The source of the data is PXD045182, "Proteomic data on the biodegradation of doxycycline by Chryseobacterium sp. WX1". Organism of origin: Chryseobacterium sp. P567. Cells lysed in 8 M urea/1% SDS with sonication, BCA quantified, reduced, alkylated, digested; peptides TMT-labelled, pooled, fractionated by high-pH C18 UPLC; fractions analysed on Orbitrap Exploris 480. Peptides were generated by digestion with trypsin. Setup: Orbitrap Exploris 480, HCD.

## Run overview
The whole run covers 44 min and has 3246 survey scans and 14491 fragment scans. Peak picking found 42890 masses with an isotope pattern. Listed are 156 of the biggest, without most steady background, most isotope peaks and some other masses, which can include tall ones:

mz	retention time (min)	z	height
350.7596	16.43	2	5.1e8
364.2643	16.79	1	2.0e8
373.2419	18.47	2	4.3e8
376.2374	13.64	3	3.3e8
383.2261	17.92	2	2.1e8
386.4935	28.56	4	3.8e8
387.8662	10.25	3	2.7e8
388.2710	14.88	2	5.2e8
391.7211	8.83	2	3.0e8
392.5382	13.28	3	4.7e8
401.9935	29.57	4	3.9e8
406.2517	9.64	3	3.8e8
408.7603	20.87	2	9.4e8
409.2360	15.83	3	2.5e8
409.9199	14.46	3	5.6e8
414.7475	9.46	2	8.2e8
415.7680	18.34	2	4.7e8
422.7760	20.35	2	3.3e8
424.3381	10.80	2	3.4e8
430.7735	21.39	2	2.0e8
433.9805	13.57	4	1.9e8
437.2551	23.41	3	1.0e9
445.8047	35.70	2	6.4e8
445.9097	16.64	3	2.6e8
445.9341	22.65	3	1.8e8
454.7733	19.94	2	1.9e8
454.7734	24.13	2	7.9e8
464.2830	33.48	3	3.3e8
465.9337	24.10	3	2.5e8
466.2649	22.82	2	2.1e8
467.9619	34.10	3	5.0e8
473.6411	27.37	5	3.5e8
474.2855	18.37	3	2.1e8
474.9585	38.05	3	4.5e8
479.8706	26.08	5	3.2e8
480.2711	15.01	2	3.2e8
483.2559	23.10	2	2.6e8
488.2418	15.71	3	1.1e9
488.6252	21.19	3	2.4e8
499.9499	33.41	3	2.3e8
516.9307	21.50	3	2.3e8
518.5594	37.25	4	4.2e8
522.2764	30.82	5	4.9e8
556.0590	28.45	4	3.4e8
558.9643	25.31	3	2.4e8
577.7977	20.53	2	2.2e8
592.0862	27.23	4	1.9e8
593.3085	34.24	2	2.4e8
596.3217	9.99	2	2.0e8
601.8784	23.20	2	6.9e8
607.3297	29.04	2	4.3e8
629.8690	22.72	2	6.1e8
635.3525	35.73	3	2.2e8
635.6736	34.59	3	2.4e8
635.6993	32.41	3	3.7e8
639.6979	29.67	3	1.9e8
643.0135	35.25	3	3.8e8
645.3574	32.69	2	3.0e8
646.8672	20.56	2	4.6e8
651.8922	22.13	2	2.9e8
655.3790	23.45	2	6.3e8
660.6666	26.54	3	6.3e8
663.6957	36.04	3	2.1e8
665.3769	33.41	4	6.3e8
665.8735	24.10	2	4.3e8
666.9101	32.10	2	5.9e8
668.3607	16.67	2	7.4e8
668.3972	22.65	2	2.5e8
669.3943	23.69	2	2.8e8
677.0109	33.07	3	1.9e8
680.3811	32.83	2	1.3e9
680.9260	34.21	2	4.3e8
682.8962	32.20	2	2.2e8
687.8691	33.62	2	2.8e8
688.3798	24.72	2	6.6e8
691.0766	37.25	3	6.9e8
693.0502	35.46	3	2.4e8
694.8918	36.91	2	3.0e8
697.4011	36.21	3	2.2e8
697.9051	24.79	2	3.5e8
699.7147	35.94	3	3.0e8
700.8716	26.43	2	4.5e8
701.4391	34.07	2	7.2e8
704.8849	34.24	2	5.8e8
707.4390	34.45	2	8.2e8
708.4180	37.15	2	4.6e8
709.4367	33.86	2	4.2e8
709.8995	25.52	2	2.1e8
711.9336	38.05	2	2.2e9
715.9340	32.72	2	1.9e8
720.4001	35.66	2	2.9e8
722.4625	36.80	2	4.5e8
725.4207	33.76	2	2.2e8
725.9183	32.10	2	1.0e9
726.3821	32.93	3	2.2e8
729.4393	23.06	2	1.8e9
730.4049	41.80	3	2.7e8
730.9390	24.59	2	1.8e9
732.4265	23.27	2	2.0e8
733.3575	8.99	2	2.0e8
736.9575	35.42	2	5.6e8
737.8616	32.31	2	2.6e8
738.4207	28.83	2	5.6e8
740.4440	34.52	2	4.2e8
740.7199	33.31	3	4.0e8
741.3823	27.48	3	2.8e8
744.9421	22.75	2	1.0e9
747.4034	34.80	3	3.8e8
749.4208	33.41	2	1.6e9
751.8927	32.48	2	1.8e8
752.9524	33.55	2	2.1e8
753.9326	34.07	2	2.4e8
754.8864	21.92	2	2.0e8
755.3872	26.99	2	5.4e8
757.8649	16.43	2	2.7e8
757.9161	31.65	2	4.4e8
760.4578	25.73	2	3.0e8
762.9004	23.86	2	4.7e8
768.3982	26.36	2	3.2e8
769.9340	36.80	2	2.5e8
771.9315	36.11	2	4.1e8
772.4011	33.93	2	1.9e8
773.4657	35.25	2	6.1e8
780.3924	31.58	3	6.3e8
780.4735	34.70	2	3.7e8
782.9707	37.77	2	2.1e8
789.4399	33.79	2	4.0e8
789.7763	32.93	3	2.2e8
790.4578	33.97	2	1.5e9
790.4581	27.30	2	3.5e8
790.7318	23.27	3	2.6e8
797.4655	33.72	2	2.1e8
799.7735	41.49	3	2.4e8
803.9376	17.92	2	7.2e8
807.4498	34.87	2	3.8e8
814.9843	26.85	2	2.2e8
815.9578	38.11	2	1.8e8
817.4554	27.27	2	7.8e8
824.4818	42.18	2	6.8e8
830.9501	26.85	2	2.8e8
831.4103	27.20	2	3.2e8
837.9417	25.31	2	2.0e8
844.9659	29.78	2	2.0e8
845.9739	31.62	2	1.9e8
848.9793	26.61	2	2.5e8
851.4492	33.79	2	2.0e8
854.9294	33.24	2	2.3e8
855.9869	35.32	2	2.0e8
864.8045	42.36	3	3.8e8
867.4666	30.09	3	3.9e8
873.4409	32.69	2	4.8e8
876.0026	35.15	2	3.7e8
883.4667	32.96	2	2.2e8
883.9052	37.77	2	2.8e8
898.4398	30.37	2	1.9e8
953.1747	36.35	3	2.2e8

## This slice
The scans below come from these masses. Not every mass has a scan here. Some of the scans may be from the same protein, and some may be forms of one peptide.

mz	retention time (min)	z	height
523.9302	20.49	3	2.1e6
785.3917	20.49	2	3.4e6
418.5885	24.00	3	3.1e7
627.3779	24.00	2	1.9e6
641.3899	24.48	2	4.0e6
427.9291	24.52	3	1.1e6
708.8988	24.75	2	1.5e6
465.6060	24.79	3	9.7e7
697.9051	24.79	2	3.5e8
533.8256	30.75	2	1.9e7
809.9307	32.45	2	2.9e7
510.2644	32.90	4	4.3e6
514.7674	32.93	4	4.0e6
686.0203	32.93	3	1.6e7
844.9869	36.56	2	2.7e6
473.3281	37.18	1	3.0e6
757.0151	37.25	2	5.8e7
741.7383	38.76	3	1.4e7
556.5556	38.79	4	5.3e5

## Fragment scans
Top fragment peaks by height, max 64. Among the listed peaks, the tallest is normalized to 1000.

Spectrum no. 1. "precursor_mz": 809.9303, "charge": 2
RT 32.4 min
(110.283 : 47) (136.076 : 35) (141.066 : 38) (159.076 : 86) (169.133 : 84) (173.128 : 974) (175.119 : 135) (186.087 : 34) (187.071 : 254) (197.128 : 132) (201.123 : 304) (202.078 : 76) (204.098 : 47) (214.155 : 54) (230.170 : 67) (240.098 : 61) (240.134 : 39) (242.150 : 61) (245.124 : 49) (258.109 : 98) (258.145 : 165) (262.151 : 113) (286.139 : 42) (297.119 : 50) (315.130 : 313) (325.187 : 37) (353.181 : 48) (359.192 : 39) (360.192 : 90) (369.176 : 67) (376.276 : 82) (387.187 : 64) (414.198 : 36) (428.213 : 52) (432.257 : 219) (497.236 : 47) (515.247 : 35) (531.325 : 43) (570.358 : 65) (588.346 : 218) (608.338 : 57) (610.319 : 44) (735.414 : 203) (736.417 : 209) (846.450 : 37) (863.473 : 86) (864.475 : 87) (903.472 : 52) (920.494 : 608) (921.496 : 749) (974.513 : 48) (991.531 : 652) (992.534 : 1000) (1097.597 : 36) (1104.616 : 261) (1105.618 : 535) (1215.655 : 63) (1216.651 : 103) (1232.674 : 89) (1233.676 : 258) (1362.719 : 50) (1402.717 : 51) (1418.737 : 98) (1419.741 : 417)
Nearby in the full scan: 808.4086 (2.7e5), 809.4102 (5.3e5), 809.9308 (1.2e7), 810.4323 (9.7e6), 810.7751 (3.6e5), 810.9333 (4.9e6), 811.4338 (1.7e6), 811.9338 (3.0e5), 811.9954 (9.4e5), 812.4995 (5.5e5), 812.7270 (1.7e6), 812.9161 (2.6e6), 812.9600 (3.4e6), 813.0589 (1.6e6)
Possible peptides:
- TVGEQLAGQFGVGLSR (0.99)
Interpreted peaks:
(110.283 : 47)(n/a) (136.076 : 35)(n/a) (141.066 : 38)(n/a) (159.076 : 86)(internal GE-CO) (169.133 : 84)(n/a) (173.128 : 974)(a2) (175.119 : 135)(y1) (186.087 : 34)(internal GQ) (187.071 : 254)(internal GE) (197.128 : 132)(n/a) (201.123 : 304)(b2) (202.078 : 76)(n/a) (204.098 : 47)(n/a) (214.155 : 54)(internal QL-CO) (230.170 : 67)(n/a) (240.098 : 61)(internal EQ-H2O) (240.134 : 39)(b3-H2O) (242.150 : 61)(internal QL) (245.124 : 49)(y2-NH3) (258.109 : 98)(internal EQ) (258.145 : 165)(b3) (262.151 : 113)(y2) (286.139 : 42)(internal VGE) (297.119 : 50)(internal GEQ-H2O) (315.130 : 313)(internal GEQ) (325.187 : 37)(n/a) (353.181 : 48)(n/a) (359.192 : 39)(a4) (360.192 : 90)(n/a) (369.176 : 67)(b4-H2O) (376.276 : 82)(n/a) (387.187 : 64)(b4) (414.198 : 36)(internal VGEQ) (428.213 : 52)(internal GEQL) (432.257 : 219)(y4) (497.236 : 47)(b5-H2O) (515.247 : 35)(b5) (531.325 : 43)(y5) (570.358 : 65)(n/a) (588.346 : 218)(y6) (608.338 : 57)(n/a) (610.319 : 44)(b6-H2O) (735.414 : 203)(y7) (736.417 : 209)(n/a) (846.450 : 37)(y8-NH3) (863.473 : 86)(y8) (864.475 : 87)(y8 M+1) (903.472 : 52)(y9-NH3) (920.494 : 608)(y9) (921.496 : 749)(n/a) (974.513 : 48)(y10-NH3) (991.531 : 652)(y10) (992.534 : 1000)(n/a) (1097.597 : 36)(n/a) (1104.616 : 261)(y11) (1105.618 : 535)(n/a) (1215.655 : 63)(y12-NH3) (1216.651 : 103)(n/a) (1232.674 : 89)(y12) (1233.676 : 258)(n/a) (1362.719 : 50)(n/a) (1402.717 : 51)(n/a) (1418.737 : 98)(y14) (1419.741 : 417)(n/a)

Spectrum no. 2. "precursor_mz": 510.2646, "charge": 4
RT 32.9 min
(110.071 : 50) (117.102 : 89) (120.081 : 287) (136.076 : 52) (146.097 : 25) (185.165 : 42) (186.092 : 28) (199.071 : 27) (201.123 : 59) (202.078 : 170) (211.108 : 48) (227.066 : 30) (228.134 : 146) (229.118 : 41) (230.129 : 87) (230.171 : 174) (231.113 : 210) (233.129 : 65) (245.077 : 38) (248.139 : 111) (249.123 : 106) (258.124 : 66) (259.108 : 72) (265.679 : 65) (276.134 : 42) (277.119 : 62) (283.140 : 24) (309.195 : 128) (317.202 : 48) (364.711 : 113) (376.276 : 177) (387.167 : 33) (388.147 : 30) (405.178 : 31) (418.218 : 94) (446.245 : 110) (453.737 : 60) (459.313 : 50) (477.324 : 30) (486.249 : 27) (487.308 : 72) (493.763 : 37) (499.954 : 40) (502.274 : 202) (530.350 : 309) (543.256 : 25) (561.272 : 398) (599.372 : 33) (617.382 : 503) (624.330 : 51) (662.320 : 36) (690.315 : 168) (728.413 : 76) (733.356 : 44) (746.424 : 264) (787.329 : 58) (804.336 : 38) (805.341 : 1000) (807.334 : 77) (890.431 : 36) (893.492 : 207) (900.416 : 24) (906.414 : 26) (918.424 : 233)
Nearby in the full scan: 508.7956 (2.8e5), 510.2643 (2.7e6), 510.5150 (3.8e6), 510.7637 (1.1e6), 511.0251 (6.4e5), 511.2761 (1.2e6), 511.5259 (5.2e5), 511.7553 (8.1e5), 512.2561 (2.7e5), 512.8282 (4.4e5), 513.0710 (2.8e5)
Possible peptides:
- [TMT6plex]-SEDEDLVQFESAT[Dehydrated]K[TMT6plex] (0.85)
Interpreted peaks:
(110.071 : 50)(n/a) (117.102 : 89)(n/a) (120.081 : 287)(F immonium) (136.076 : 52)(n/a) (146.097 : 25)(n/a) (185.165 : 42)(n/a) (186.092 : 28)(n/a) (199.071 : 27)(n/a) (201.123 : 59)(internal DL-CO) (202.078 : 170)(n/a) (211.108 : 48)(n/a) (227.066 : 30)(internal ED-H2O) (228.134 : 146)(internal VQ) (229.118 : 41)(internal DL) (230.129 : 87)(n/a) (230.171 : 174)(intact tag) (231.113 : 210)(n/a) (233.129 : 65)(n/a) (245.077 : 38)(internal ED) (248.139 : 111)(internal QF-CO) (249.123 : 106)(internal FE-CO) (258.124 : 66)(n/a) (259.108 : 72)(internal FE-H2O) (265.679 : 65)(y3++) (276.134 : 42)(internal QF) (277.119 : 62)(internal FE) (283.140 : 24)(n/a) (309.195 : 128)(y4++) (317.202 : 48)(b1) (364.711 : 113)(y5-H2O++) (376.276 : 177)(y1) (387.167 : 33)(internal QFE-H2O) (388.147 : 30)(n/a) (405.178 : 31)(internal QFE) (418.218 : 94)(n/a) (446.245 : 110)(b2) (453.737 : 60)(n/a) (459.313 : 50)(y2) (477.324 : 30)(n/a) (486.249 : 27)(n/a) (487.308 : 72)(n/a) (493.763 : 37)(n/a) (499.954 : 40)(n/a) (502.274 : 202)(y7-H2O++) (530.350 : 309)(y3) (543.256 : 25)(b3-H2O) (561.272 : 398)(b3) (599.372 : 33)(y4-H2O) (617.382 : 503)(y4) (624.330 : 51)(n/a) (662.320 : 36)(a4) (690.315 : 168)(b4) (728.413 : 76)(y5-H2O) (733.356 : 44)(n/a) (746.424 : 264)(y5) (787.329 : 58)(b5-H2O) (804.336 : 38)(n/a) (805.341 : 1000)(b5) (807.334 : 77)(n/a) (890.431 : 36)(a6) (893.492 : 207)(y6) (900.416 : 24)(b6-H2O) (906.414 : 26)(n/a) (918.424 : 233)(b6)

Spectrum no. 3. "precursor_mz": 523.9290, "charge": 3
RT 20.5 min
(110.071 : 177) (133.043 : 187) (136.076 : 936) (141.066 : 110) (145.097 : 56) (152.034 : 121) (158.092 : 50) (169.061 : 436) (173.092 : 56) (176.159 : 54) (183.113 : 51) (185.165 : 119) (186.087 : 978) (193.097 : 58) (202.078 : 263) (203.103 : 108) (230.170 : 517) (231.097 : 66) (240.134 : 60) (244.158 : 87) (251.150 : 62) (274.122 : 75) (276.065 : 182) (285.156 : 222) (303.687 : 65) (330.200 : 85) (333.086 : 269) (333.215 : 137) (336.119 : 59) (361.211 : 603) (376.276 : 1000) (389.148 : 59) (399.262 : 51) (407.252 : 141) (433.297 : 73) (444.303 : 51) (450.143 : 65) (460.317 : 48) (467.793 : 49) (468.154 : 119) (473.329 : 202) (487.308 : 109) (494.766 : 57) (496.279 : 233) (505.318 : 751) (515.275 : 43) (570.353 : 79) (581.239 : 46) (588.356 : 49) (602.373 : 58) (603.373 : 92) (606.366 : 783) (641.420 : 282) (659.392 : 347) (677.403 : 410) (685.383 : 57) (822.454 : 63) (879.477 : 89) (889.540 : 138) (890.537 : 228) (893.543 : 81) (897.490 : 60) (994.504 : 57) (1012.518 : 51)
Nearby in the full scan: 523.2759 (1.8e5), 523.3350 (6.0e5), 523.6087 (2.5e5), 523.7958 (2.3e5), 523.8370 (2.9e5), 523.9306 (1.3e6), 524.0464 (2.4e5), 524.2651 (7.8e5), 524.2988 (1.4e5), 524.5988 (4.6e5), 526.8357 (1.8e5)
Possible peptides:
- GQVLC[Carbamidomethyl]DGYATEK[TMT6plex] (0.99)
Interpreted peaks:
(110.071 : 177)(n/a) (133.043 : 187)(C(cam) immonium) (136.076 : 936)(Y immonium) (141.066 : 110)(n/a) (145.097 : 56)(internal AT-CO) (152.034 : 121)(n/a) (158.092 : 50)(a2) (169.061 : 436)(b2-NH3) (173.092 : 56)(internal AT) (176.159 : 54)(n/a) (183.113 : 51)(n/a) (185.165 : 119)(n/a) (186.087 : 978)(b2) (193.097 : 58)(n/a) (202.078 : 263)(n/a) (203.103 : 108)(internal TE-CO) (230.170 : 517)(intact tag) (231.097 : 66)(internal TE) (240.134 : 60)(n/a) (244.158 : 87)(y2-H2O++) (251.150 : 62)(n/a) (274.122 : 75)(internal LC[Carbamidomethyl]) (276.065 : 182)(internal C[Carbamidomethyl]D) (285.156 : 222)(b3) (303.687 : 65)(y3++) (330.200 : 85)(y4-H2O++) (333.086 : 269)(internal C[Carbamidomethyl]DG) (333.215 : 137)(n/a) (336.119 : 59)(internal DGY) (361.211 : 603)(n/a) (376.276 : 1000)(y1) (389.148 : 59)(internal LC[Carbamidomethyl]D) (399.262 : 51)(n/a) (407.252 : 141)(n/a) (433.297 : 73)(n/a) (444.303 : 51)(n/a) (450.143 : 65)(n/a) (460.317 : 48)(n/a) (467.793 : 49)(n/a) (468.154 : 119)(n/a) (473.329 : 202)(n/a) (487.308 : 109)(y2-H2O) (494.766 : 57)(n/a) (496.279 : 233)(n/a) (505.318 : 751)(y2) (515.275 : 43)(n/a) (570.353 : 79)(n/a) (581.239 : 46)(n/a) (588.356 : 49)(y3-H2O) (602.373 : 58)(n/a) (603.373 : 92)(n/a) (606.366 : 783)(y3) (641.420 : 282)(n/a) (659.392 : 347)(y4-H2O) (677.403 : 410)(y4) (685.383 : 57)(n/a) (822.454 : 63)(y5-H2O) (879.477 : 89)(y6-H2O) (889.540 : 138)(n/a) (890.537 : 228)(n/a) (893.543 : 81)(n/a) (897.490 : 60)(y6) (994.504 : 57)(y7-H2O) (1012.518 : 51)(y7)

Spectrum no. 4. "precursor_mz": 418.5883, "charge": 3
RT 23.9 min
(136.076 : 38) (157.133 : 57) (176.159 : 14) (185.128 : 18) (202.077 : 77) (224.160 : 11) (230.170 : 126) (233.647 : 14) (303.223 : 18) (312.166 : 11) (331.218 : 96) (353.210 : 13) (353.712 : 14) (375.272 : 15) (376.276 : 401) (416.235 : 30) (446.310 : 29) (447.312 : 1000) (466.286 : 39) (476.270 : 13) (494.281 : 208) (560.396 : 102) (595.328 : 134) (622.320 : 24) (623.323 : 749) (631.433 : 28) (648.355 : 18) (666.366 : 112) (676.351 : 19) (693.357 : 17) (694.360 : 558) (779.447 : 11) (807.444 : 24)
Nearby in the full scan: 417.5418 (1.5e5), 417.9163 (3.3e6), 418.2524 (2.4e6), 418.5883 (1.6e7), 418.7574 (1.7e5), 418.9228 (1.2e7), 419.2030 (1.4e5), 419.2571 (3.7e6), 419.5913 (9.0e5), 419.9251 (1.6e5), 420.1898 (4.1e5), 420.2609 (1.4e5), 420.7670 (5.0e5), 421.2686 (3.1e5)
Possible peptides:
- [TMT6plex]-TYEAIAK[TMT6plex] (0.99)
Interpreted peaks:
(136.076 : 38)(Y immonium) (157.133 : 57)(internal AI-CO) (176.159 : 14)(n/a) (185.128 : 18)(internal AI) (202.077 : 77)(n/a) (224.160 : 11)(y2++) (230.170 : 126)(intact tag) (233.647 : 14)(n/a) (303.223 : 18)(a1) (312.166 : 11)(n/a) (331.218 : 96)(b1) (353.210 : 13)(n/a) (353.712 : 14)(n/a) (375.272 : 15)(n/a) (376.276 : 401)(y1) (416.235 : 30)(n/a) (446.310 : 29)(n/a) (447.312 : 1000)(y2) (466.286 : 39)(a2) (476.270 : 13)(b2-H2O) (494.281 : 208)(b2) (560.396 : 102)(y3) (595.328 : 134)(a3) (622.320 : 24)(n/a) (623.323 : 749)(b3) (631.433 : 28)(y4) (648.355 : 18)(n/a) (666.366 : 112)(a4) (676.351 : 19)(b4-H2O) (693.357 : 17)(n/a) (694.360 : 558)(b4) (779.447 : 11)(a5) (807.444 : 24)(b5)

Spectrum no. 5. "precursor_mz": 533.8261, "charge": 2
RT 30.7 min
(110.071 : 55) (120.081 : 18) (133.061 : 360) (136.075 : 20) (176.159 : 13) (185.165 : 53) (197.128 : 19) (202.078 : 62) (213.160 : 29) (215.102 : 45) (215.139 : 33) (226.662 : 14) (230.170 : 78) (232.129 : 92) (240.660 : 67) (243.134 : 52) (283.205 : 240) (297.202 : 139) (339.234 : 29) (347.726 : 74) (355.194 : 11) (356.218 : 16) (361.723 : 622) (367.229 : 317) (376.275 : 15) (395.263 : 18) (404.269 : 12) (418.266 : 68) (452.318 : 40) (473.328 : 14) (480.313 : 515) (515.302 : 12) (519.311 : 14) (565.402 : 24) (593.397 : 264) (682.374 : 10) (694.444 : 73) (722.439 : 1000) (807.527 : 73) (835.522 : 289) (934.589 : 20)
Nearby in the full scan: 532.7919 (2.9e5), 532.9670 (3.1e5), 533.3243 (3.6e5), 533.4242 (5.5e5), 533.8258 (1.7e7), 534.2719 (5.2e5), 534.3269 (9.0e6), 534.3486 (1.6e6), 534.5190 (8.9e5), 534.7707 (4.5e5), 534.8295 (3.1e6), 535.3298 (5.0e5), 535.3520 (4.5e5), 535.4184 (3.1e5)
Possible peptides:
- [TMT6plex]-HLIELVN (0.99)
Interpreted peaks:
(110.071 : 55)(H immonium) (120.081 : 18)(n/a) (133.061 : 360)(y1) (136.075 : 20)(n/a) (176.159 : 13)(n/a) (185.165 : 53)(internal LV-CO) (197.128 : 19)(n/a) (202.078 : 62)(n/a) (213.160 : 29)(internal LV) (215.102 : 45)(y2-NH3) (215.139 : 33)(internal IE-CO) (226.662 : 14)(n/a) (230.170 : 78)(intact tag) (232.129 : 92)(y2) (240.660 : 67)(n/a) (243.134 : 52)(internal IE) (283.205 : 240)(n/a) (297.202 : 139)(n/a) (339.234 : 29)(a1) (347.726 : 74)(n/a) (355.194 : 11)(n/a) (356.218 : 16)(internal LIE) (361.723 : 622)(b4++) (367.229 : 317)(b1) (376.275 : 15)(n/a) (395.263 : 18)(n/a) (404.269 : 12)(n/a) (418.266 : 68)(b5++) (452.318 : 40)(a2) (473.328 : 14)(n/a) (480.313 : 515)(b2) (515.302 : 12)(n/a) (519.311 : 14)(n/a) (565.402 : 24)(a3) (593.397 : 264)(b3) (682.374 : 10)(n/a) (694.444 : 73)(a4) (722.439 : 1000)(b4) (807.527 : 73)(a5) (835.522 : 289)(b5) (934.589 : 20)(b6)

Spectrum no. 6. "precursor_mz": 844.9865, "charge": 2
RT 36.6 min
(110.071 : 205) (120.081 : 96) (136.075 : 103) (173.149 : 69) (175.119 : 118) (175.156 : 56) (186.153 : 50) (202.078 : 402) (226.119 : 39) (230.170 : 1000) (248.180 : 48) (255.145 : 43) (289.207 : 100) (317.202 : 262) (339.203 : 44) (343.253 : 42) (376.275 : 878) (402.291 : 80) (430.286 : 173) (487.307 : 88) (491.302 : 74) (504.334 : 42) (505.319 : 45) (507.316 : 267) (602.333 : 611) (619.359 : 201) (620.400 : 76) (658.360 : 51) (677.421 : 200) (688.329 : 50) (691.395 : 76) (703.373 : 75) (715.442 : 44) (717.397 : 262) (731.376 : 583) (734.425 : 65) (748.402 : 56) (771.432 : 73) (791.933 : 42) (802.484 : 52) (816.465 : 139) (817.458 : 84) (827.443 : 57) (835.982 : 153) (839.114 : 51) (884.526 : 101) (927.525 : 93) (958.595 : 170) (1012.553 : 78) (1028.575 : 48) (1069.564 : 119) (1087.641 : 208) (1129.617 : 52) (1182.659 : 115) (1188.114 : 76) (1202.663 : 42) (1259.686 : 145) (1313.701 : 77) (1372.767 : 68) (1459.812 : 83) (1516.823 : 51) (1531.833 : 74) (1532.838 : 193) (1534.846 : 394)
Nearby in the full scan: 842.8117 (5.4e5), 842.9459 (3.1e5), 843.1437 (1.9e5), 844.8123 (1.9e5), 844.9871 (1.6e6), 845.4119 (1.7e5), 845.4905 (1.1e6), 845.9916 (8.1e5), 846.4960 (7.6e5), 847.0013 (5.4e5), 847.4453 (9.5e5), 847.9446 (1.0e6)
Possible peptides:
- [TMT6plex]-SIGDELPAGIMK[TMT6plex] (0.99)
Interpreted peaks:
(110.071 : 205)(n/a) (120.081 : 96)(n/a) (136.075 : 103)(n/a) (173.149 : 69)(n/a) (175.119 : 118)(n/a) (175.156 : 56)(n/a) (186.153 : 50)(n/a) (202.078 : 402)(n/a) (226.119 : 39)(internal PAG) (230.170 : 1000)(intact tag) (248.180 : 48)(n/a) (255.145 : 43)(n/a) (289.207 : 100)(a1) (317.202 : 262)(b1) (339.203 : 44)(internal LPAG) (343.253 : 42)(n/a) (376.275 : 878)(y1) (402.291 : 80)(a2) (430.286 : 173)(b2) (487.307 : 88)(b3) (491.302 : 74)(n/a) (504.334 : 42)(n/a) (505.319 : 45)(n/a) (507.316 : 267)(y2) (602.333 : 611)(b4) (619.359 : 201)(n/a) (620.400 : 76)(y3) (658.360 : 51)(n/a) (677.421 : 200)(y4) (688.329 : 50)(n/a) (691.395 : 76)(n/a) (703.373 : 75)(n/a) (715.442 : 44)(n/a) (717.397 : 262)(n/a) (731.376 : 583)(b5) (734.425 : 65)(n/a) (748.402 : 56)(n/a) (771.432 : 73)(n/a) (791.933 : 42)(n/a) (802.484 : 52)(n/a) (816.465 : 139)(n/a) (817.458 : 84)(n/a) (827.443 : 57)(n/a) (835.982 : 153)(precursor-H2O++) (839.114 : 51)(n/a) (884.526 : 101)(n/a) (927.525 : 93)(n/a) (958.595 : 170)(y7) (1012.553 : 78)(b8) (1028.575 : 48)(n/a) (1069.564 : 119)(b9) (1087.641 : 208)(y8) (1129.617 : 52)(n/a) (1182.659 : 115)(b10) (1188.114 : 76)(n/a) (1202.663 : 42)(y9) (1259.686 : 145)(y10) (1313.701 : 77)(b11) (1372.767 : 68)(y11) (1459.812 : 83)(n/a) (1516.823 : 51)(n/a) (1531.833 : 74)(n/a) (1532.838 : 193)(n/a) (1534.846 : 394)(n/a)

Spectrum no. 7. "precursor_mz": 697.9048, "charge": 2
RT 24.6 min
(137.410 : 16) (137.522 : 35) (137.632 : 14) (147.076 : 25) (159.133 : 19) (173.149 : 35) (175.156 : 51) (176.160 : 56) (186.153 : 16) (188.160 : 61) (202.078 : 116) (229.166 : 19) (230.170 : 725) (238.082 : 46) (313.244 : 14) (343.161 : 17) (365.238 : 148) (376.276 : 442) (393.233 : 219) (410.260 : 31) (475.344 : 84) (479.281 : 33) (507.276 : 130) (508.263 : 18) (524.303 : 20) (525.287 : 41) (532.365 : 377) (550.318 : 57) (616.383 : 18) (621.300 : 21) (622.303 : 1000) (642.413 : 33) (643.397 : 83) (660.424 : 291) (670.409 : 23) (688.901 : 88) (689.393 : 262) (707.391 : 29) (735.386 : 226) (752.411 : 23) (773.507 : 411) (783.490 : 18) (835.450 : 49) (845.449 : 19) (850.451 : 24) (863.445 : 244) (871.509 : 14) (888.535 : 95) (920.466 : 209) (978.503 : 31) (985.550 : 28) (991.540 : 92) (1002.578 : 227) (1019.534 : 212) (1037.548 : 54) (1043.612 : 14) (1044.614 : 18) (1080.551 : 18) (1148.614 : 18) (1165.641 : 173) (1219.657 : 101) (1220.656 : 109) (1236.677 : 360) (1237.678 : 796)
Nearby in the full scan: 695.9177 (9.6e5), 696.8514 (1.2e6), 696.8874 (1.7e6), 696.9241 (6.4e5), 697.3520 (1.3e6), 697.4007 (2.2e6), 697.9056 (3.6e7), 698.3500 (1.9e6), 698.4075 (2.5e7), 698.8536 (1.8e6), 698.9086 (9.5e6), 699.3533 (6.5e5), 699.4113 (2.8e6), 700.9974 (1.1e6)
Possible peptides:
- [TMT6plex]-YNDIQGVK[TMT6plex] (0.99)
Interpreted peaks:
(137.410 : 16)(n/a) (137.522 : 35)(n/a) (137.632 : 14)(n/a) (147.076 : 25)(n/a) (159.133 : 19)(n/a) (173.149 : 35)(n/a) (175.156 : 51)(n/a) (176.160 : 56)(n/a) (186.153 : 16)(n/a) (188.160 : 61)(n/a) (202.078 : 116)(n/a) (229.166 : 19)(n/a) (230.170 : 725)(intact tag) (238.082 : 46)(n/a) (313.244 : 14)(n/a) (343.161 : 17)(internal NDI) (365.238 : 148)(a1) (376.276 : 442)(y1) (393.233 : 219)(b1) (410.260 : 31)(n/a) (475.344 : 84)(y2) (479.281 : 33)(a2) (507.276 : 130)(b2) (508.263 : 18)(n/a) (524.303 : 20)(n/a) (525.287 : 41)(n/a) (532.365 : 377)(y3) (550.318 : 57)(n/a) (616.383 : 18)(n/a) (621.300 : 21)(n/a) (622.303 : 1000)(b3) (642.413 : 33)(y4-H2O) (643.397 : 83)(y4-NH3) (660.424 : 291)(y4) (670.409 : 23)(n/a) (688.901 : 88)(precursor-H2O++) (689.393 : 262)(precursor-NH3++) (707.391 : 29)(a4) (735.386 : 226)(b4) (752.411 : 23)(n/a) (773.507 : 411)(y5) (783.490 : 18)(n/a) (835.450 : 49)(a5) (845.449 : 19)(n/a) (850.451 : 24)(n/a) (863.445 : 244)(b5) (871.509 : 14)(y6-NH3) (888.535 : 95)(y6) (920.466 : 209)(b6) (978.503 : 31)(n/a) (985.550 : 28)(y7-NH3) (991.540 : 92)(a7) (1002.578 : 227)(y7) (1019.534 : 212)(b7) (1037.548 : 54)(n/a) (1043.612 : 14)(n/a) (1044.614 : 18)(n/a) (1080.551 : 18)(n/a) (1148.614 : 18)(n/a) (1165.641 : 173)(n/a) (1219.657 : 101)(n/a) (1220.656 : 109)(n/a) (1236.677 : 360)(n/a) (1237.678 : 796)(n/a)

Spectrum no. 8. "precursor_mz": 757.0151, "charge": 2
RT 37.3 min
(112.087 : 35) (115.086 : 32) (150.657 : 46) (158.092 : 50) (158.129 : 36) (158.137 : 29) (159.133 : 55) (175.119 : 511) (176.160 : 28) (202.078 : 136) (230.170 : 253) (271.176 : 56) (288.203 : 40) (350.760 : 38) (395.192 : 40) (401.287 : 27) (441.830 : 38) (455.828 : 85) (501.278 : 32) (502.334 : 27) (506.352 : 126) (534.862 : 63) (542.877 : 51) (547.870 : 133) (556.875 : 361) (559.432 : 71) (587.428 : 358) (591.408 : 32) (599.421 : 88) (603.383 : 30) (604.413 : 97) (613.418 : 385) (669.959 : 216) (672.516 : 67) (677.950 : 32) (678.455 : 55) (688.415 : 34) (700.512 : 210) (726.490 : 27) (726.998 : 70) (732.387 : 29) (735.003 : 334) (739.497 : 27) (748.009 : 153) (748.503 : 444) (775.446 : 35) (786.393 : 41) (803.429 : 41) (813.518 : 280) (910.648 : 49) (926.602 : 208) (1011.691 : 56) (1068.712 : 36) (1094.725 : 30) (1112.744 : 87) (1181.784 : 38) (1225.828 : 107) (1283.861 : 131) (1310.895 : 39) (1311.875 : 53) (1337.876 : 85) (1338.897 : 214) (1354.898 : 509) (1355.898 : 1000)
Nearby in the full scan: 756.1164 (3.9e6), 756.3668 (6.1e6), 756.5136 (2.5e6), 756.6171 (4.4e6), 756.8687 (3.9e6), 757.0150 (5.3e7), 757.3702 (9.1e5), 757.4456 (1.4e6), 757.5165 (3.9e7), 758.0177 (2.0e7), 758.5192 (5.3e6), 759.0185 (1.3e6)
Possible peptides:
- [TMT6plex]-K[TMT6plex]LPLTTLLR (0.99)
Interpreted peaks:
(112.087 : 35)(R-NH3 immonium) (115.086 : 32)(n/a) (150.657 : 46)(n/a) (158.092 : 50)(y1-NH3) (158.129 : 36)(n/a) (158.137 : 29)(n/a) (159.133 : 55)(n/a) (175.119 : 511)(y1) (176.160 : 28)(n/a) (202.078 : 136)(n/a) (230.170 : 253)(intact tag) (271.176 : 56)(y2-NH3) (288.203 : 40)(y2) (350.760 : 38)(n/a) (395.192 : 40)(n/a) (401.287 : 27)(y3) (441.830 : 38)(n/a) (455.828 : 85)(b4++) (501.278 : 32)(n/a) (502.334 : 27)(y4) (506.352 : 126)(b5++) (534.862 : 63)(n/a) (542.877 : 51)(n/a) (547.870 : 133)(b6-H2O++) (556.875 : 361)(b6++) (559.432 : 71)(a1) (587.428 : 358)(b1) (591.408 : 32)(n/a) (599.421 : 88)(n/a) (603.383 : 30)(y5) (604.413 : 97)(b7-H2O++) (613.418 : 385)(b7++) (669.959 : 216)(b8++) (672.516 : 67)(a2) (677.950 : 32)(n/a) (678.455 : 55)(n/a) (688.415 : 34)(n/a) (700.512 : 210)(b2) (726.490 : 27)(n/a) (726.998 : 70)(n/a) (732.387 : 29)(n/a) (735.003 : 334)(n/a) (739.497 : 27)(n/a) (748.009 : 153)(precursor-H2O++) (748.503 : 444)(precursor-NH3++) (775.446 : 35)(n/a) (786.393 : 41)(n/a) (803.429 : 41)(n/a) (813.518 : 280)(y7) (910.648 : 49)(b4) (926.602 : 208)(y8) (1011.691 : 56)(b5) (1068.712 : 36)(n/a) (1094.725 : 30)(b6-H2O) (1112.744 : 87)(b6) (1181.784 : 38)(n/a) (1225.828 : 107)(b7) (1283.861 : 131)(n/a) (1310.895 : 39)(n/a) (1311.875 : 53)(n/a) (1337.876 : 85)(n/a) (1338.897 : 214)(n/a) (1354.898 : 509)(n/a) (1355.898 : 1000)(n/a)
Probable second peptide in the scan: [TMT6plex]-NMVTGAAQM[Oxidation]DGAILVC[Carbamidomethyl]AATDGPMPQTR/4 at m/z 756.12, with y4 501.28, b5 732.39, y7 786.39, b6 803.43

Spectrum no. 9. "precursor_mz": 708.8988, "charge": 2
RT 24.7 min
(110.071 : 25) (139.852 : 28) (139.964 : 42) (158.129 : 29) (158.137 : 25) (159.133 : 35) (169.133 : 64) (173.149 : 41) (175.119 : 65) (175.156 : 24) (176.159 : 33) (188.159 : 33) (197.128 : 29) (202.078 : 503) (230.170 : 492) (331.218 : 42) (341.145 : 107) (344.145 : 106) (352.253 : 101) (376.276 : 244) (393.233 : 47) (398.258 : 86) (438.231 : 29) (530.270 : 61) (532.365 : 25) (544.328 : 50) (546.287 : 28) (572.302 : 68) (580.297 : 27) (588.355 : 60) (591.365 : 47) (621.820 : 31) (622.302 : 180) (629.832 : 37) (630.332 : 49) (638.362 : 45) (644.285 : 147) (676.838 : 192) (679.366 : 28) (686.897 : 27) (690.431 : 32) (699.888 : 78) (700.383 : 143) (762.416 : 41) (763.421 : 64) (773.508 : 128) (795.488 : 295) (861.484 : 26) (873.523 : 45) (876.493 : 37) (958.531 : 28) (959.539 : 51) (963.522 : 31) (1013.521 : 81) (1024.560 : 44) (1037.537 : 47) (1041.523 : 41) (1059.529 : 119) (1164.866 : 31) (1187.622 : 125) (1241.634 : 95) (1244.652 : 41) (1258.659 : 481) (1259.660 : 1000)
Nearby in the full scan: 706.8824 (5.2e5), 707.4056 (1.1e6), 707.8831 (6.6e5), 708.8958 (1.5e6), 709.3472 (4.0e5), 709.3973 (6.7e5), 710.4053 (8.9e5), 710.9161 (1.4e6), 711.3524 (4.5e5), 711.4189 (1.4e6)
Possible peptides: unknown

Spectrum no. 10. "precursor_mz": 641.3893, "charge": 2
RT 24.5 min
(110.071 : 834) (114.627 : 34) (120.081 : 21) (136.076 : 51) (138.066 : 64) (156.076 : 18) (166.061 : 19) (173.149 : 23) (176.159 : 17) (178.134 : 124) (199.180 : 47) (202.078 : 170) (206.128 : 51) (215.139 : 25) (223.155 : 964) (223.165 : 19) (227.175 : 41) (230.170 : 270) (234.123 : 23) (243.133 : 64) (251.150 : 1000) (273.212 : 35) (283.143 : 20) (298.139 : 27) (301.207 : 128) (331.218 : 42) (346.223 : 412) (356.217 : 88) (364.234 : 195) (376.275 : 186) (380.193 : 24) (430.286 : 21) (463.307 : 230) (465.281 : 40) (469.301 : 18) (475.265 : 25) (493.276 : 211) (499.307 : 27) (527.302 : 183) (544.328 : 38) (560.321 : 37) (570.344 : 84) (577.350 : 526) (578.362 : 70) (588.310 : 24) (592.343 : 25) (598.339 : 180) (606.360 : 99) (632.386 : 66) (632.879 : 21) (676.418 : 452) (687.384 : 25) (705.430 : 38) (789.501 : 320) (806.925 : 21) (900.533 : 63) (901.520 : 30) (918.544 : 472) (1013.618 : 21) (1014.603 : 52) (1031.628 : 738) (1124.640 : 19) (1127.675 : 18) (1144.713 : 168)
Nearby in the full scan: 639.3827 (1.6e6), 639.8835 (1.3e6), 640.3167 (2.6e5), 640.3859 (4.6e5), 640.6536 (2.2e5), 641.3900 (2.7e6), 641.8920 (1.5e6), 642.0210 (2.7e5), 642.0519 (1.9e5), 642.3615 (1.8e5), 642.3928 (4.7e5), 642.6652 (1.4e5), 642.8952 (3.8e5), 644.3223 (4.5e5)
Possible peptides:
- HLIELVNSK[TMT6plex] (0.99)
Interpreted peaks:
(110.071 : 834)(H immonium) (114.627 : 34)(n/a) (120.081 : 21)(n/a) (136.076 : 51)(n/a) (138.066 : 64)(n/a) (156.076 : 18)(n/a) (166.061 : 19)(n/a) (173.149 : 23)(n/a) (176.159 : 17)(n/a) (178.134 : 124)(n/a) (199.180 : 47)(internal LI-CO) (202.078 : 170)(n/a) (206.128 : 51)(n/a) (215.139 : 25)(internal IE-CO) (223.155 : 964)(a2) (223.165 : 19)(n/a) (227.175 : 41)(internal LI) (230.170 : 270)(intact tag) (234.123 : 23)(n/a) (243.133 : 64)(internal IE) (251.150 : 1000)(b2) (273.212 : 35)(n/a) (283.143 : 20)(n/a) (298.139 : 27)(n/a) (301.207 : 128)(n/a) (331.218 : 42)(n/a) (346.223 : 412)(b3-H2O) (356.217 : 88)(internal LIE) (364.234 : 195)(b3) (376.275 : 186)(y1) (380.193 : 24)(n/a) (430.286 : 21)(n/a) (463.307 : 230)(y2) (465.281 : 40)(a4) (469.301 : 18)(internal LIEL) (475.265 : 25)(b4-H2O) (493.276 : 211)(b4) (499.307 : 27)(n/a) (527.302 : 183)(n/a) (544.328 : 38)(n/a) (560.321 : 37)(y3-NH3) (570.344 : 84)(n/a) (577.350 : 526)(y3) (578.362 : 70)(a5) (588.310 : 24)(n/a) (592.343 : 25)(n/a) (598.339 : 180)(n/a) (606.360 : 99)(b5) (632.386 : 66)(precursor-H2O++) (632.879 : 21)(precursor-NH3++) (676.418 : 452)(y4) (687.384 : 25)(n/a) (705.430 : 38)(b6) (789.501 : 320)(y5) (806.925 : 21)(n/a) (900.533 : 63)(y6-H2O) (901.520 : 30)(y6-NH3) (918.544 : 472)(y6) (1013.618 : 21)(y7-H2O) (1014.603 : 52)(y7-NH3) (1031.628 : 738)(y7) (1124.640 : 19)(n/a) (1127.675 : 18)(n/a) (1144.713 : 168)(y8)

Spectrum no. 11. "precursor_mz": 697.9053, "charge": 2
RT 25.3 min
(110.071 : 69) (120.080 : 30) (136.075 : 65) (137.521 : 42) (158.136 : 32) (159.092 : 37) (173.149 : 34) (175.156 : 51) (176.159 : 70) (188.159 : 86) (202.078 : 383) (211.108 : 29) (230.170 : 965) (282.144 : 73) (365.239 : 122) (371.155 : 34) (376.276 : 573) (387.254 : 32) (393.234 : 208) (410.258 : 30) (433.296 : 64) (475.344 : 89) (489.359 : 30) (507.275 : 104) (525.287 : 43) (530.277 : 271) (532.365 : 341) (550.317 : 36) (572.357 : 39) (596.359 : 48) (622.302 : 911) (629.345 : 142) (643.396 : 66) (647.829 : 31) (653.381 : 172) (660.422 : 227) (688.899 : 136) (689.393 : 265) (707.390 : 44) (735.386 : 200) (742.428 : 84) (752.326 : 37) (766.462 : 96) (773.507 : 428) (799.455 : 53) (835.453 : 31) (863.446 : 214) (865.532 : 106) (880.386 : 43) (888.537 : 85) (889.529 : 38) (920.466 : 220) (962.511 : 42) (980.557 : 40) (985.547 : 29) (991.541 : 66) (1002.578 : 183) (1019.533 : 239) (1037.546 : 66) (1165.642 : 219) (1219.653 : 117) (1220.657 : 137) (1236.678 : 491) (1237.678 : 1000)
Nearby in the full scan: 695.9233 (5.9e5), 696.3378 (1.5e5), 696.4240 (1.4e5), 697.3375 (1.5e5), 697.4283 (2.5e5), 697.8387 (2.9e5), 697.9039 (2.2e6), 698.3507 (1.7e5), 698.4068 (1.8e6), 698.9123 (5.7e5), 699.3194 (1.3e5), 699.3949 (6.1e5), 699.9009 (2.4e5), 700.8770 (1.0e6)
Same precursor as scan 7. The peaks in common include scan 7's b7, y1, y2, y3, y4, y5, y6 and y7.
Possible peptides:
- [TMT6plex]-YNDIQGVK[TMT6plex] (0.99)
Interpreted peaks:
(110.071 : 69)(n/a) (120.080 : 30)(n/a) (136.075 : 65)(Y immonium) (137.521 : 42)(n/a) (158.136 : 32)(n/a) (159.092 : 37)(n/a) (173.149 : 34)(n/a) (175.156 : 51)(n/a) (176.159 : 70)(n/a) (188.159 : 86)(n/a) (202.078 : 383)(n/a) (211.108 : 29)(n/a) (230.170 : 965)(intact tag) (282.144 : 73)(n/a) (365.239 : 122)(a1) (371.155 : 34)(n/a) (376.276 : 573)(y1) (387.254 : 32)(y5++) (393.234 : 208)(b1) (410.258 : 30)(n/a) (433.296 : 64)(n/a) (475.344 : 89)(y2) (489.359 : 30)(n/a) (507.275 : 104)(b2) (525.287 : 43)(n/a) (530.277 : 271)(n/a) (532.365 : 341)(y3) (550.317 : 36)(n/a) (572.357 : 39)(n/a) (596.359 : 48)(n/a) (622.302 : 911)(b3) (629.345 : 142)(n/a) (643.396 : 66)(y4-NH3) (647.829 : 31)(n/a) (653.381 : 172)(n/a) (660.422 : 227)(y4) (688.899 : 136)(precursor-H2O++) (689.393 : 265)(precursor-NH3++) (707.390 : 44)(a4) (735.386 : 200)(b4) (742.428 : 84)(n/a) (752.326 : 37)(n/a) (766.462 : 96)(n/a) (773.507 : 428)(y5) (799.455 : 53)(n/a) (835.453 : 31)(a5) (863.446 : 214)(b5) (865.532 : 106)(n/a) (880.386 : 43)(n/a) (888.537 : 85)(y6) (889.529 : 38)(n/a) (920.466 : 220)(b6) (962.511 : 42)(n/a) (980.557 : 40)(n/a) (985.547 : 29)(y7-NH3) (991.541 : 66)(a7) (1002.578 : 183)(y7) (1019.533 : 239)(b7) (1037.546 : 66)(n/a) (1165.642 : 219)(n/a) (1219.653 : 117)(n/a) (1220.657 : 137)(n/a) (1236.678 : 491)(n/a) (1237.678 : 1000)(n/a)

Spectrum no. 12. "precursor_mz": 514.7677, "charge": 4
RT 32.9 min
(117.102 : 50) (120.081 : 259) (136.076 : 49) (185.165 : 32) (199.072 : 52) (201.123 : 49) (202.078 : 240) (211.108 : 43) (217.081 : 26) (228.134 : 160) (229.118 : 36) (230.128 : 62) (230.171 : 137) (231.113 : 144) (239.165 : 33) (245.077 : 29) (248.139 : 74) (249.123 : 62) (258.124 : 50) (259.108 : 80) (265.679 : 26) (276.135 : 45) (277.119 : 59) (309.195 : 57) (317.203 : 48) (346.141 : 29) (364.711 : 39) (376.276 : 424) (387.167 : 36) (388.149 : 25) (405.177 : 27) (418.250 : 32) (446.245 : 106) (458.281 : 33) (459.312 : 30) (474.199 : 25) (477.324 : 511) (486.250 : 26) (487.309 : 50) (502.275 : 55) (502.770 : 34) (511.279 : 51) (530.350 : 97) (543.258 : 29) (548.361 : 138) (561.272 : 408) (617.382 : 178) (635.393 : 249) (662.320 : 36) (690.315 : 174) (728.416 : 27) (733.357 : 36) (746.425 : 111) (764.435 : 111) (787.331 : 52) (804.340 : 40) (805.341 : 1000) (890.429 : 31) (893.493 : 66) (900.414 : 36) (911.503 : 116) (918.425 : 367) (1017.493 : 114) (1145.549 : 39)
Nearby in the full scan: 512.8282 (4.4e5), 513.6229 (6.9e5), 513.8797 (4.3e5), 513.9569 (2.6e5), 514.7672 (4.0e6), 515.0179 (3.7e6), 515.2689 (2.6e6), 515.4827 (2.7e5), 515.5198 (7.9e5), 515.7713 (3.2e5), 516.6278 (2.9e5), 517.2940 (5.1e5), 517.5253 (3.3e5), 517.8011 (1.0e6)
Compared with scan 2, this peptide measures about 18.01 Da heavier. The peaks in common include scan 2's b1, b2, b3, b4, b5, b6 and y1. Shifted by that mass: scan 2's y2 to 477.32, y3 to 548.36, y4 to 635.39, y5 to 764.44, y6 to 911.50.
Possible peptides:
- [TMT6plex]-SEDEDLVQFESATK[TMT6plex] (0.99)
Interpreted peaks:
(117.102 : 50)(n/a) (120.081 : 259)(F immonium) (136.076 : 49)(n/a) (185.165 : 32)(n/a) (199.072 : 52)(internal ES-H2O) (201.123 : 49)(internal DL-CO) (202.078 : 240)(n/a) (211.108 : 43)(n/a) (217.081 : 26)(internal ES) (228.134 : 160)(internal VQ) (229.118 : 36)(internal DL) (230.128 : 62)(n/a) (230.171 : 137)(intact tag) (231.113 : 144)(n/a) (239.165 : 33)(y2++) (245.077 : 29)(internal ED) (248.139 : 74)(internal QF-CO) (249.123 : 62)(internal FE-CO) (258.124 : 50)(n/a) (259.108 : 80)(internal FE-H2O) (265.679 : 26)(y3-H2O++) (276.135 : 45)(internal QF) (277.119 : 59)(internal FE) (309.195 : 57)(y4-H2O++) (317.203 : 48)(b1) (346.141 : 29)(n/a) (364.711 : 39)(n/a) (376.276 : 424)(y1) (387.167 : 36)(internal QFE-H2O) (388.149 : 25)(n/a) (405.177 : 27)(internal QFE) (418.250 : 32)(a2) (446.245 : 106)(b2) (458.281 : 33)(n/a) (459.312 : 30)(y2-H2O) (474.199 : 25)(n/a) (477.324 : 511)(y2) (486.250 : 26)(n/a) (487.309 : 50)(n/a) (502.275 : 55)(n/a) (502.770 : 34)(n/a) (511.279 : 51)(y7-H2O++) (530.350 : 97)(y3-H2O) (543.258 : 29)(b3-H2O) (548.361 : 138)(y3) (561.272 : 408)(b3) (617.382 : 178)(y4-H2O) (635.393 : 249)(y4) (662.320 : 36)(a4) (690.315 : 174)(b4) (728.416 : 27)(n/a) (733.357 : 36)(n/a) (746.425 : 111)(y5-H2O) (764.435 : 111)(y5) (787.331 : 52)(b5-H2O) (804.340 : 40)(n/a) (805.341 : 1000)(b5) (890.429 : 31)(a6) (893.493 : 66)(y6-H2O) (900.414 : 36)(b6-H2O) (911.503 : 116)(y6) (918.425 : 367)(b6) (1017.493 : 114)(b7) (1145.549 : 39)(b8)

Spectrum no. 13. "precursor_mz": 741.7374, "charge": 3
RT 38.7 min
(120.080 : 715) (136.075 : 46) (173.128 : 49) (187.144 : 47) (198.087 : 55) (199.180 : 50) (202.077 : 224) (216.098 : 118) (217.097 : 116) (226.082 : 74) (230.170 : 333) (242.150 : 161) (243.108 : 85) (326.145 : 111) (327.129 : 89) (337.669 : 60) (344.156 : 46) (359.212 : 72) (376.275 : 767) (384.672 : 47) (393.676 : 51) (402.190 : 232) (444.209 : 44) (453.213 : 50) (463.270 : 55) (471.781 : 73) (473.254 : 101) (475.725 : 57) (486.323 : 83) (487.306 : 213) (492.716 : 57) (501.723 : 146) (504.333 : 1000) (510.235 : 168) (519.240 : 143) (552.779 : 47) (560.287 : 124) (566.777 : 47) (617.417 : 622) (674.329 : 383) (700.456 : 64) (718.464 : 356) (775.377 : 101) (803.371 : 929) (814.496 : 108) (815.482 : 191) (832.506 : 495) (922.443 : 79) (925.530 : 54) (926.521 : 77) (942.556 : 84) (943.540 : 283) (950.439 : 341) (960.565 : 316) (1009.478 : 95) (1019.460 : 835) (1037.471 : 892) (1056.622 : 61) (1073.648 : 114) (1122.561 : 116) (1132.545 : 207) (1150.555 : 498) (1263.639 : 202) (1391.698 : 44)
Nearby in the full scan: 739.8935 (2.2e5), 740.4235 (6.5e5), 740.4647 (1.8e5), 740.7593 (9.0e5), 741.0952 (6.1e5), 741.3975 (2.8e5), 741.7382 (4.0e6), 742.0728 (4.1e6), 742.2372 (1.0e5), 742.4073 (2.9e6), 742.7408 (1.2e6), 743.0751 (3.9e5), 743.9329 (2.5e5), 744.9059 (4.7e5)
Possible peptides:
- [TMT6plex]-ENSNEFSIIQNTLQK[TMT6plex] (0.99)
Interpreted peaks:
(120.080 : 715)(F immonium) (136.075 : 46)(n/a) (173.128 : 49)(n/a) (187.144 : 47)(n/a) (198.087 : 55)(internal NT-H2O) (199.180 : 50)(n/a) (202.077 : 224)(n/a) (216.098 : 118)(internal NT) (217.097 : 116)(n/a) (226.082 : 74)(n/a) (230.170 : 333)(intact tag) (242.150 : 161)(internal IQ) (243.108 : 85)(internal QN) (326.145 : 111)(internal QNT-H2O) (327.129 : 89)(n/a) (337.669 : 60)(n/a) (344.156 : 46)(internal QNT) (359.212 : 72)(b1) (376.275 : 767)(y1) (384.672 : 47)(n/a) (393.676 : 51)(n/a) (402.190 : 232)(n/a) (444.209 : 44)(n/a) (453.213 : 50)(n/a) (463.270 : 55)(n/a) (471.781 : 73)(y6-H2O++) (473.254 : 101)(b2) (475.725 : 57)(n/a) (486.323 : 83)(y2-H2O) (487.306 : 213)(y2-NH3) (492.716 : 57)(n/a) (501.723 : 146)(n/a) (504.333 : 1000)(y2) (510.235 : 168)(n/a) (519.240 : 143)(n/a) (552.779 : 47)(n/a) (560.287 : 124)(b3) (566.777 : 47)(n/a) (617.417 : 622)(y3) (674.329 : 383)(b4) (700.456 : 64)(y4-H2O) (718.464 : 356)(y4) (775.377 : 101)(a5) (803.371 : 929)(b5) (814.496 : 108)(y5-H2O) (815.482 : 191)(y5-NH3) (832.506 : 495)(y5) (922.443 : 79)(a6) (925.530 : 54)(n/a) (926.521 : 77)(n/a) (942.556 : 84)(y6-H2O) (943.540 : 283)(y6-NH3) (950.439 : 341)(b6) (960.565 : 316)(y6) (1009.478 : 95)(a7) (1019.460 : 835)(b7-H2O) (1037.471 : 892)(b7) (1056.622 : 61)(y7-NH3) (1073.648 : 114)(y7) (1122.561 : 116)(a8) (1132.545 : 207)(b8-H2O) (1150.555 : 498)(b8) (1263.639 : 202)(b9) (1391.698 : 44)(b10)

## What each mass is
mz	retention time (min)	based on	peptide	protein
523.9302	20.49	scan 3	GQVLC[Carbamidomethyl]DGYATEK[TMT6plex]	rpoB
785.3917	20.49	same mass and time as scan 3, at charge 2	GQVLC[Carbamidomethyl]DGYATEK[TMT6plex]	rpoB
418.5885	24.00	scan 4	[TMT6plex]-TYEAIAK[TMT6plex]	rpoB
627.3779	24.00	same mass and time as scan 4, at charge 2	[TMT6plex]-TYEAIAK[TMT6plex]	rpoB
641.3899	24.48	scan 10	HLIELVNSK[TMT6plex]	rpoB
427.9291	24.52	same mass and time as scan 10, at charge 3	HLIELVNSK[TMT6plex]	rpoB
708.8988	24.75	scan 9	not assigned	-
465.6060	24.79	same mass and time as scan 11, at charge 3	[TMT6plex]-YNDIQGVK[TMT6plex]	rpoB
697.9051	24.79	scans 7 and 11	[TMT6plex]-YNDIQGVK[TMT6plex]	rpoB
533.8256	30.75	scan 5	[TMT6plex]-HLIELVN	rpoB
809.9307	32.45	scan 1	TVGEQLAGQFGVGLSR	rpoB
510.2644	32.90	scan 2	[TMT6plex]-SEDEDLVQFESAT[Dehydrated]K[TMT6plex]	rpoB
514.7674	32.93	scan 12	[TMT6plex]-SEDEDLVQFESATK[TMT6plex]	rpoB
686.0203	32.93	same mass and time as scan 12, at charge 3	[TMT6plex]-SEDEDLVQFESATK[TMT6plex]	rpoB
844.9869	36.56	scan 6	[TMT6plex]-SIGDELPAGIMK[TMT6plex]	rpoB
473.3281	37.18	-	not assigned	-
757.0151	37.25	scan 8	[TMT6plex]-K[TMT6plex]LPLTTLLR	rpoB
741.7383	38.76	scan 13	[TMT6plex]-ENSNEFSIIQNTLQK[TMT6plex]	rpoB
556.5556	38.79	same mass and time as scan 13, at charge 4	[TMT6plex]-ENSNEFSIIQNTLQK[TMT6plex]	rpoB

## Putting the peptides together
- Scans 1, 2, 3, 4, 5, 6, 7, 8, 10, 11, 12 and 13: 10 peptides of DNA-directed RNA polymerase subunit beta (rpoB, A0A411DI75, Chryseobacterium indologenes). These scans cover residues 202-210, 302-316, 394-402, 418-433, 704-717, 748-759, 1008-1015, 1023-1034 and 1236-1242 of its 1273 residues.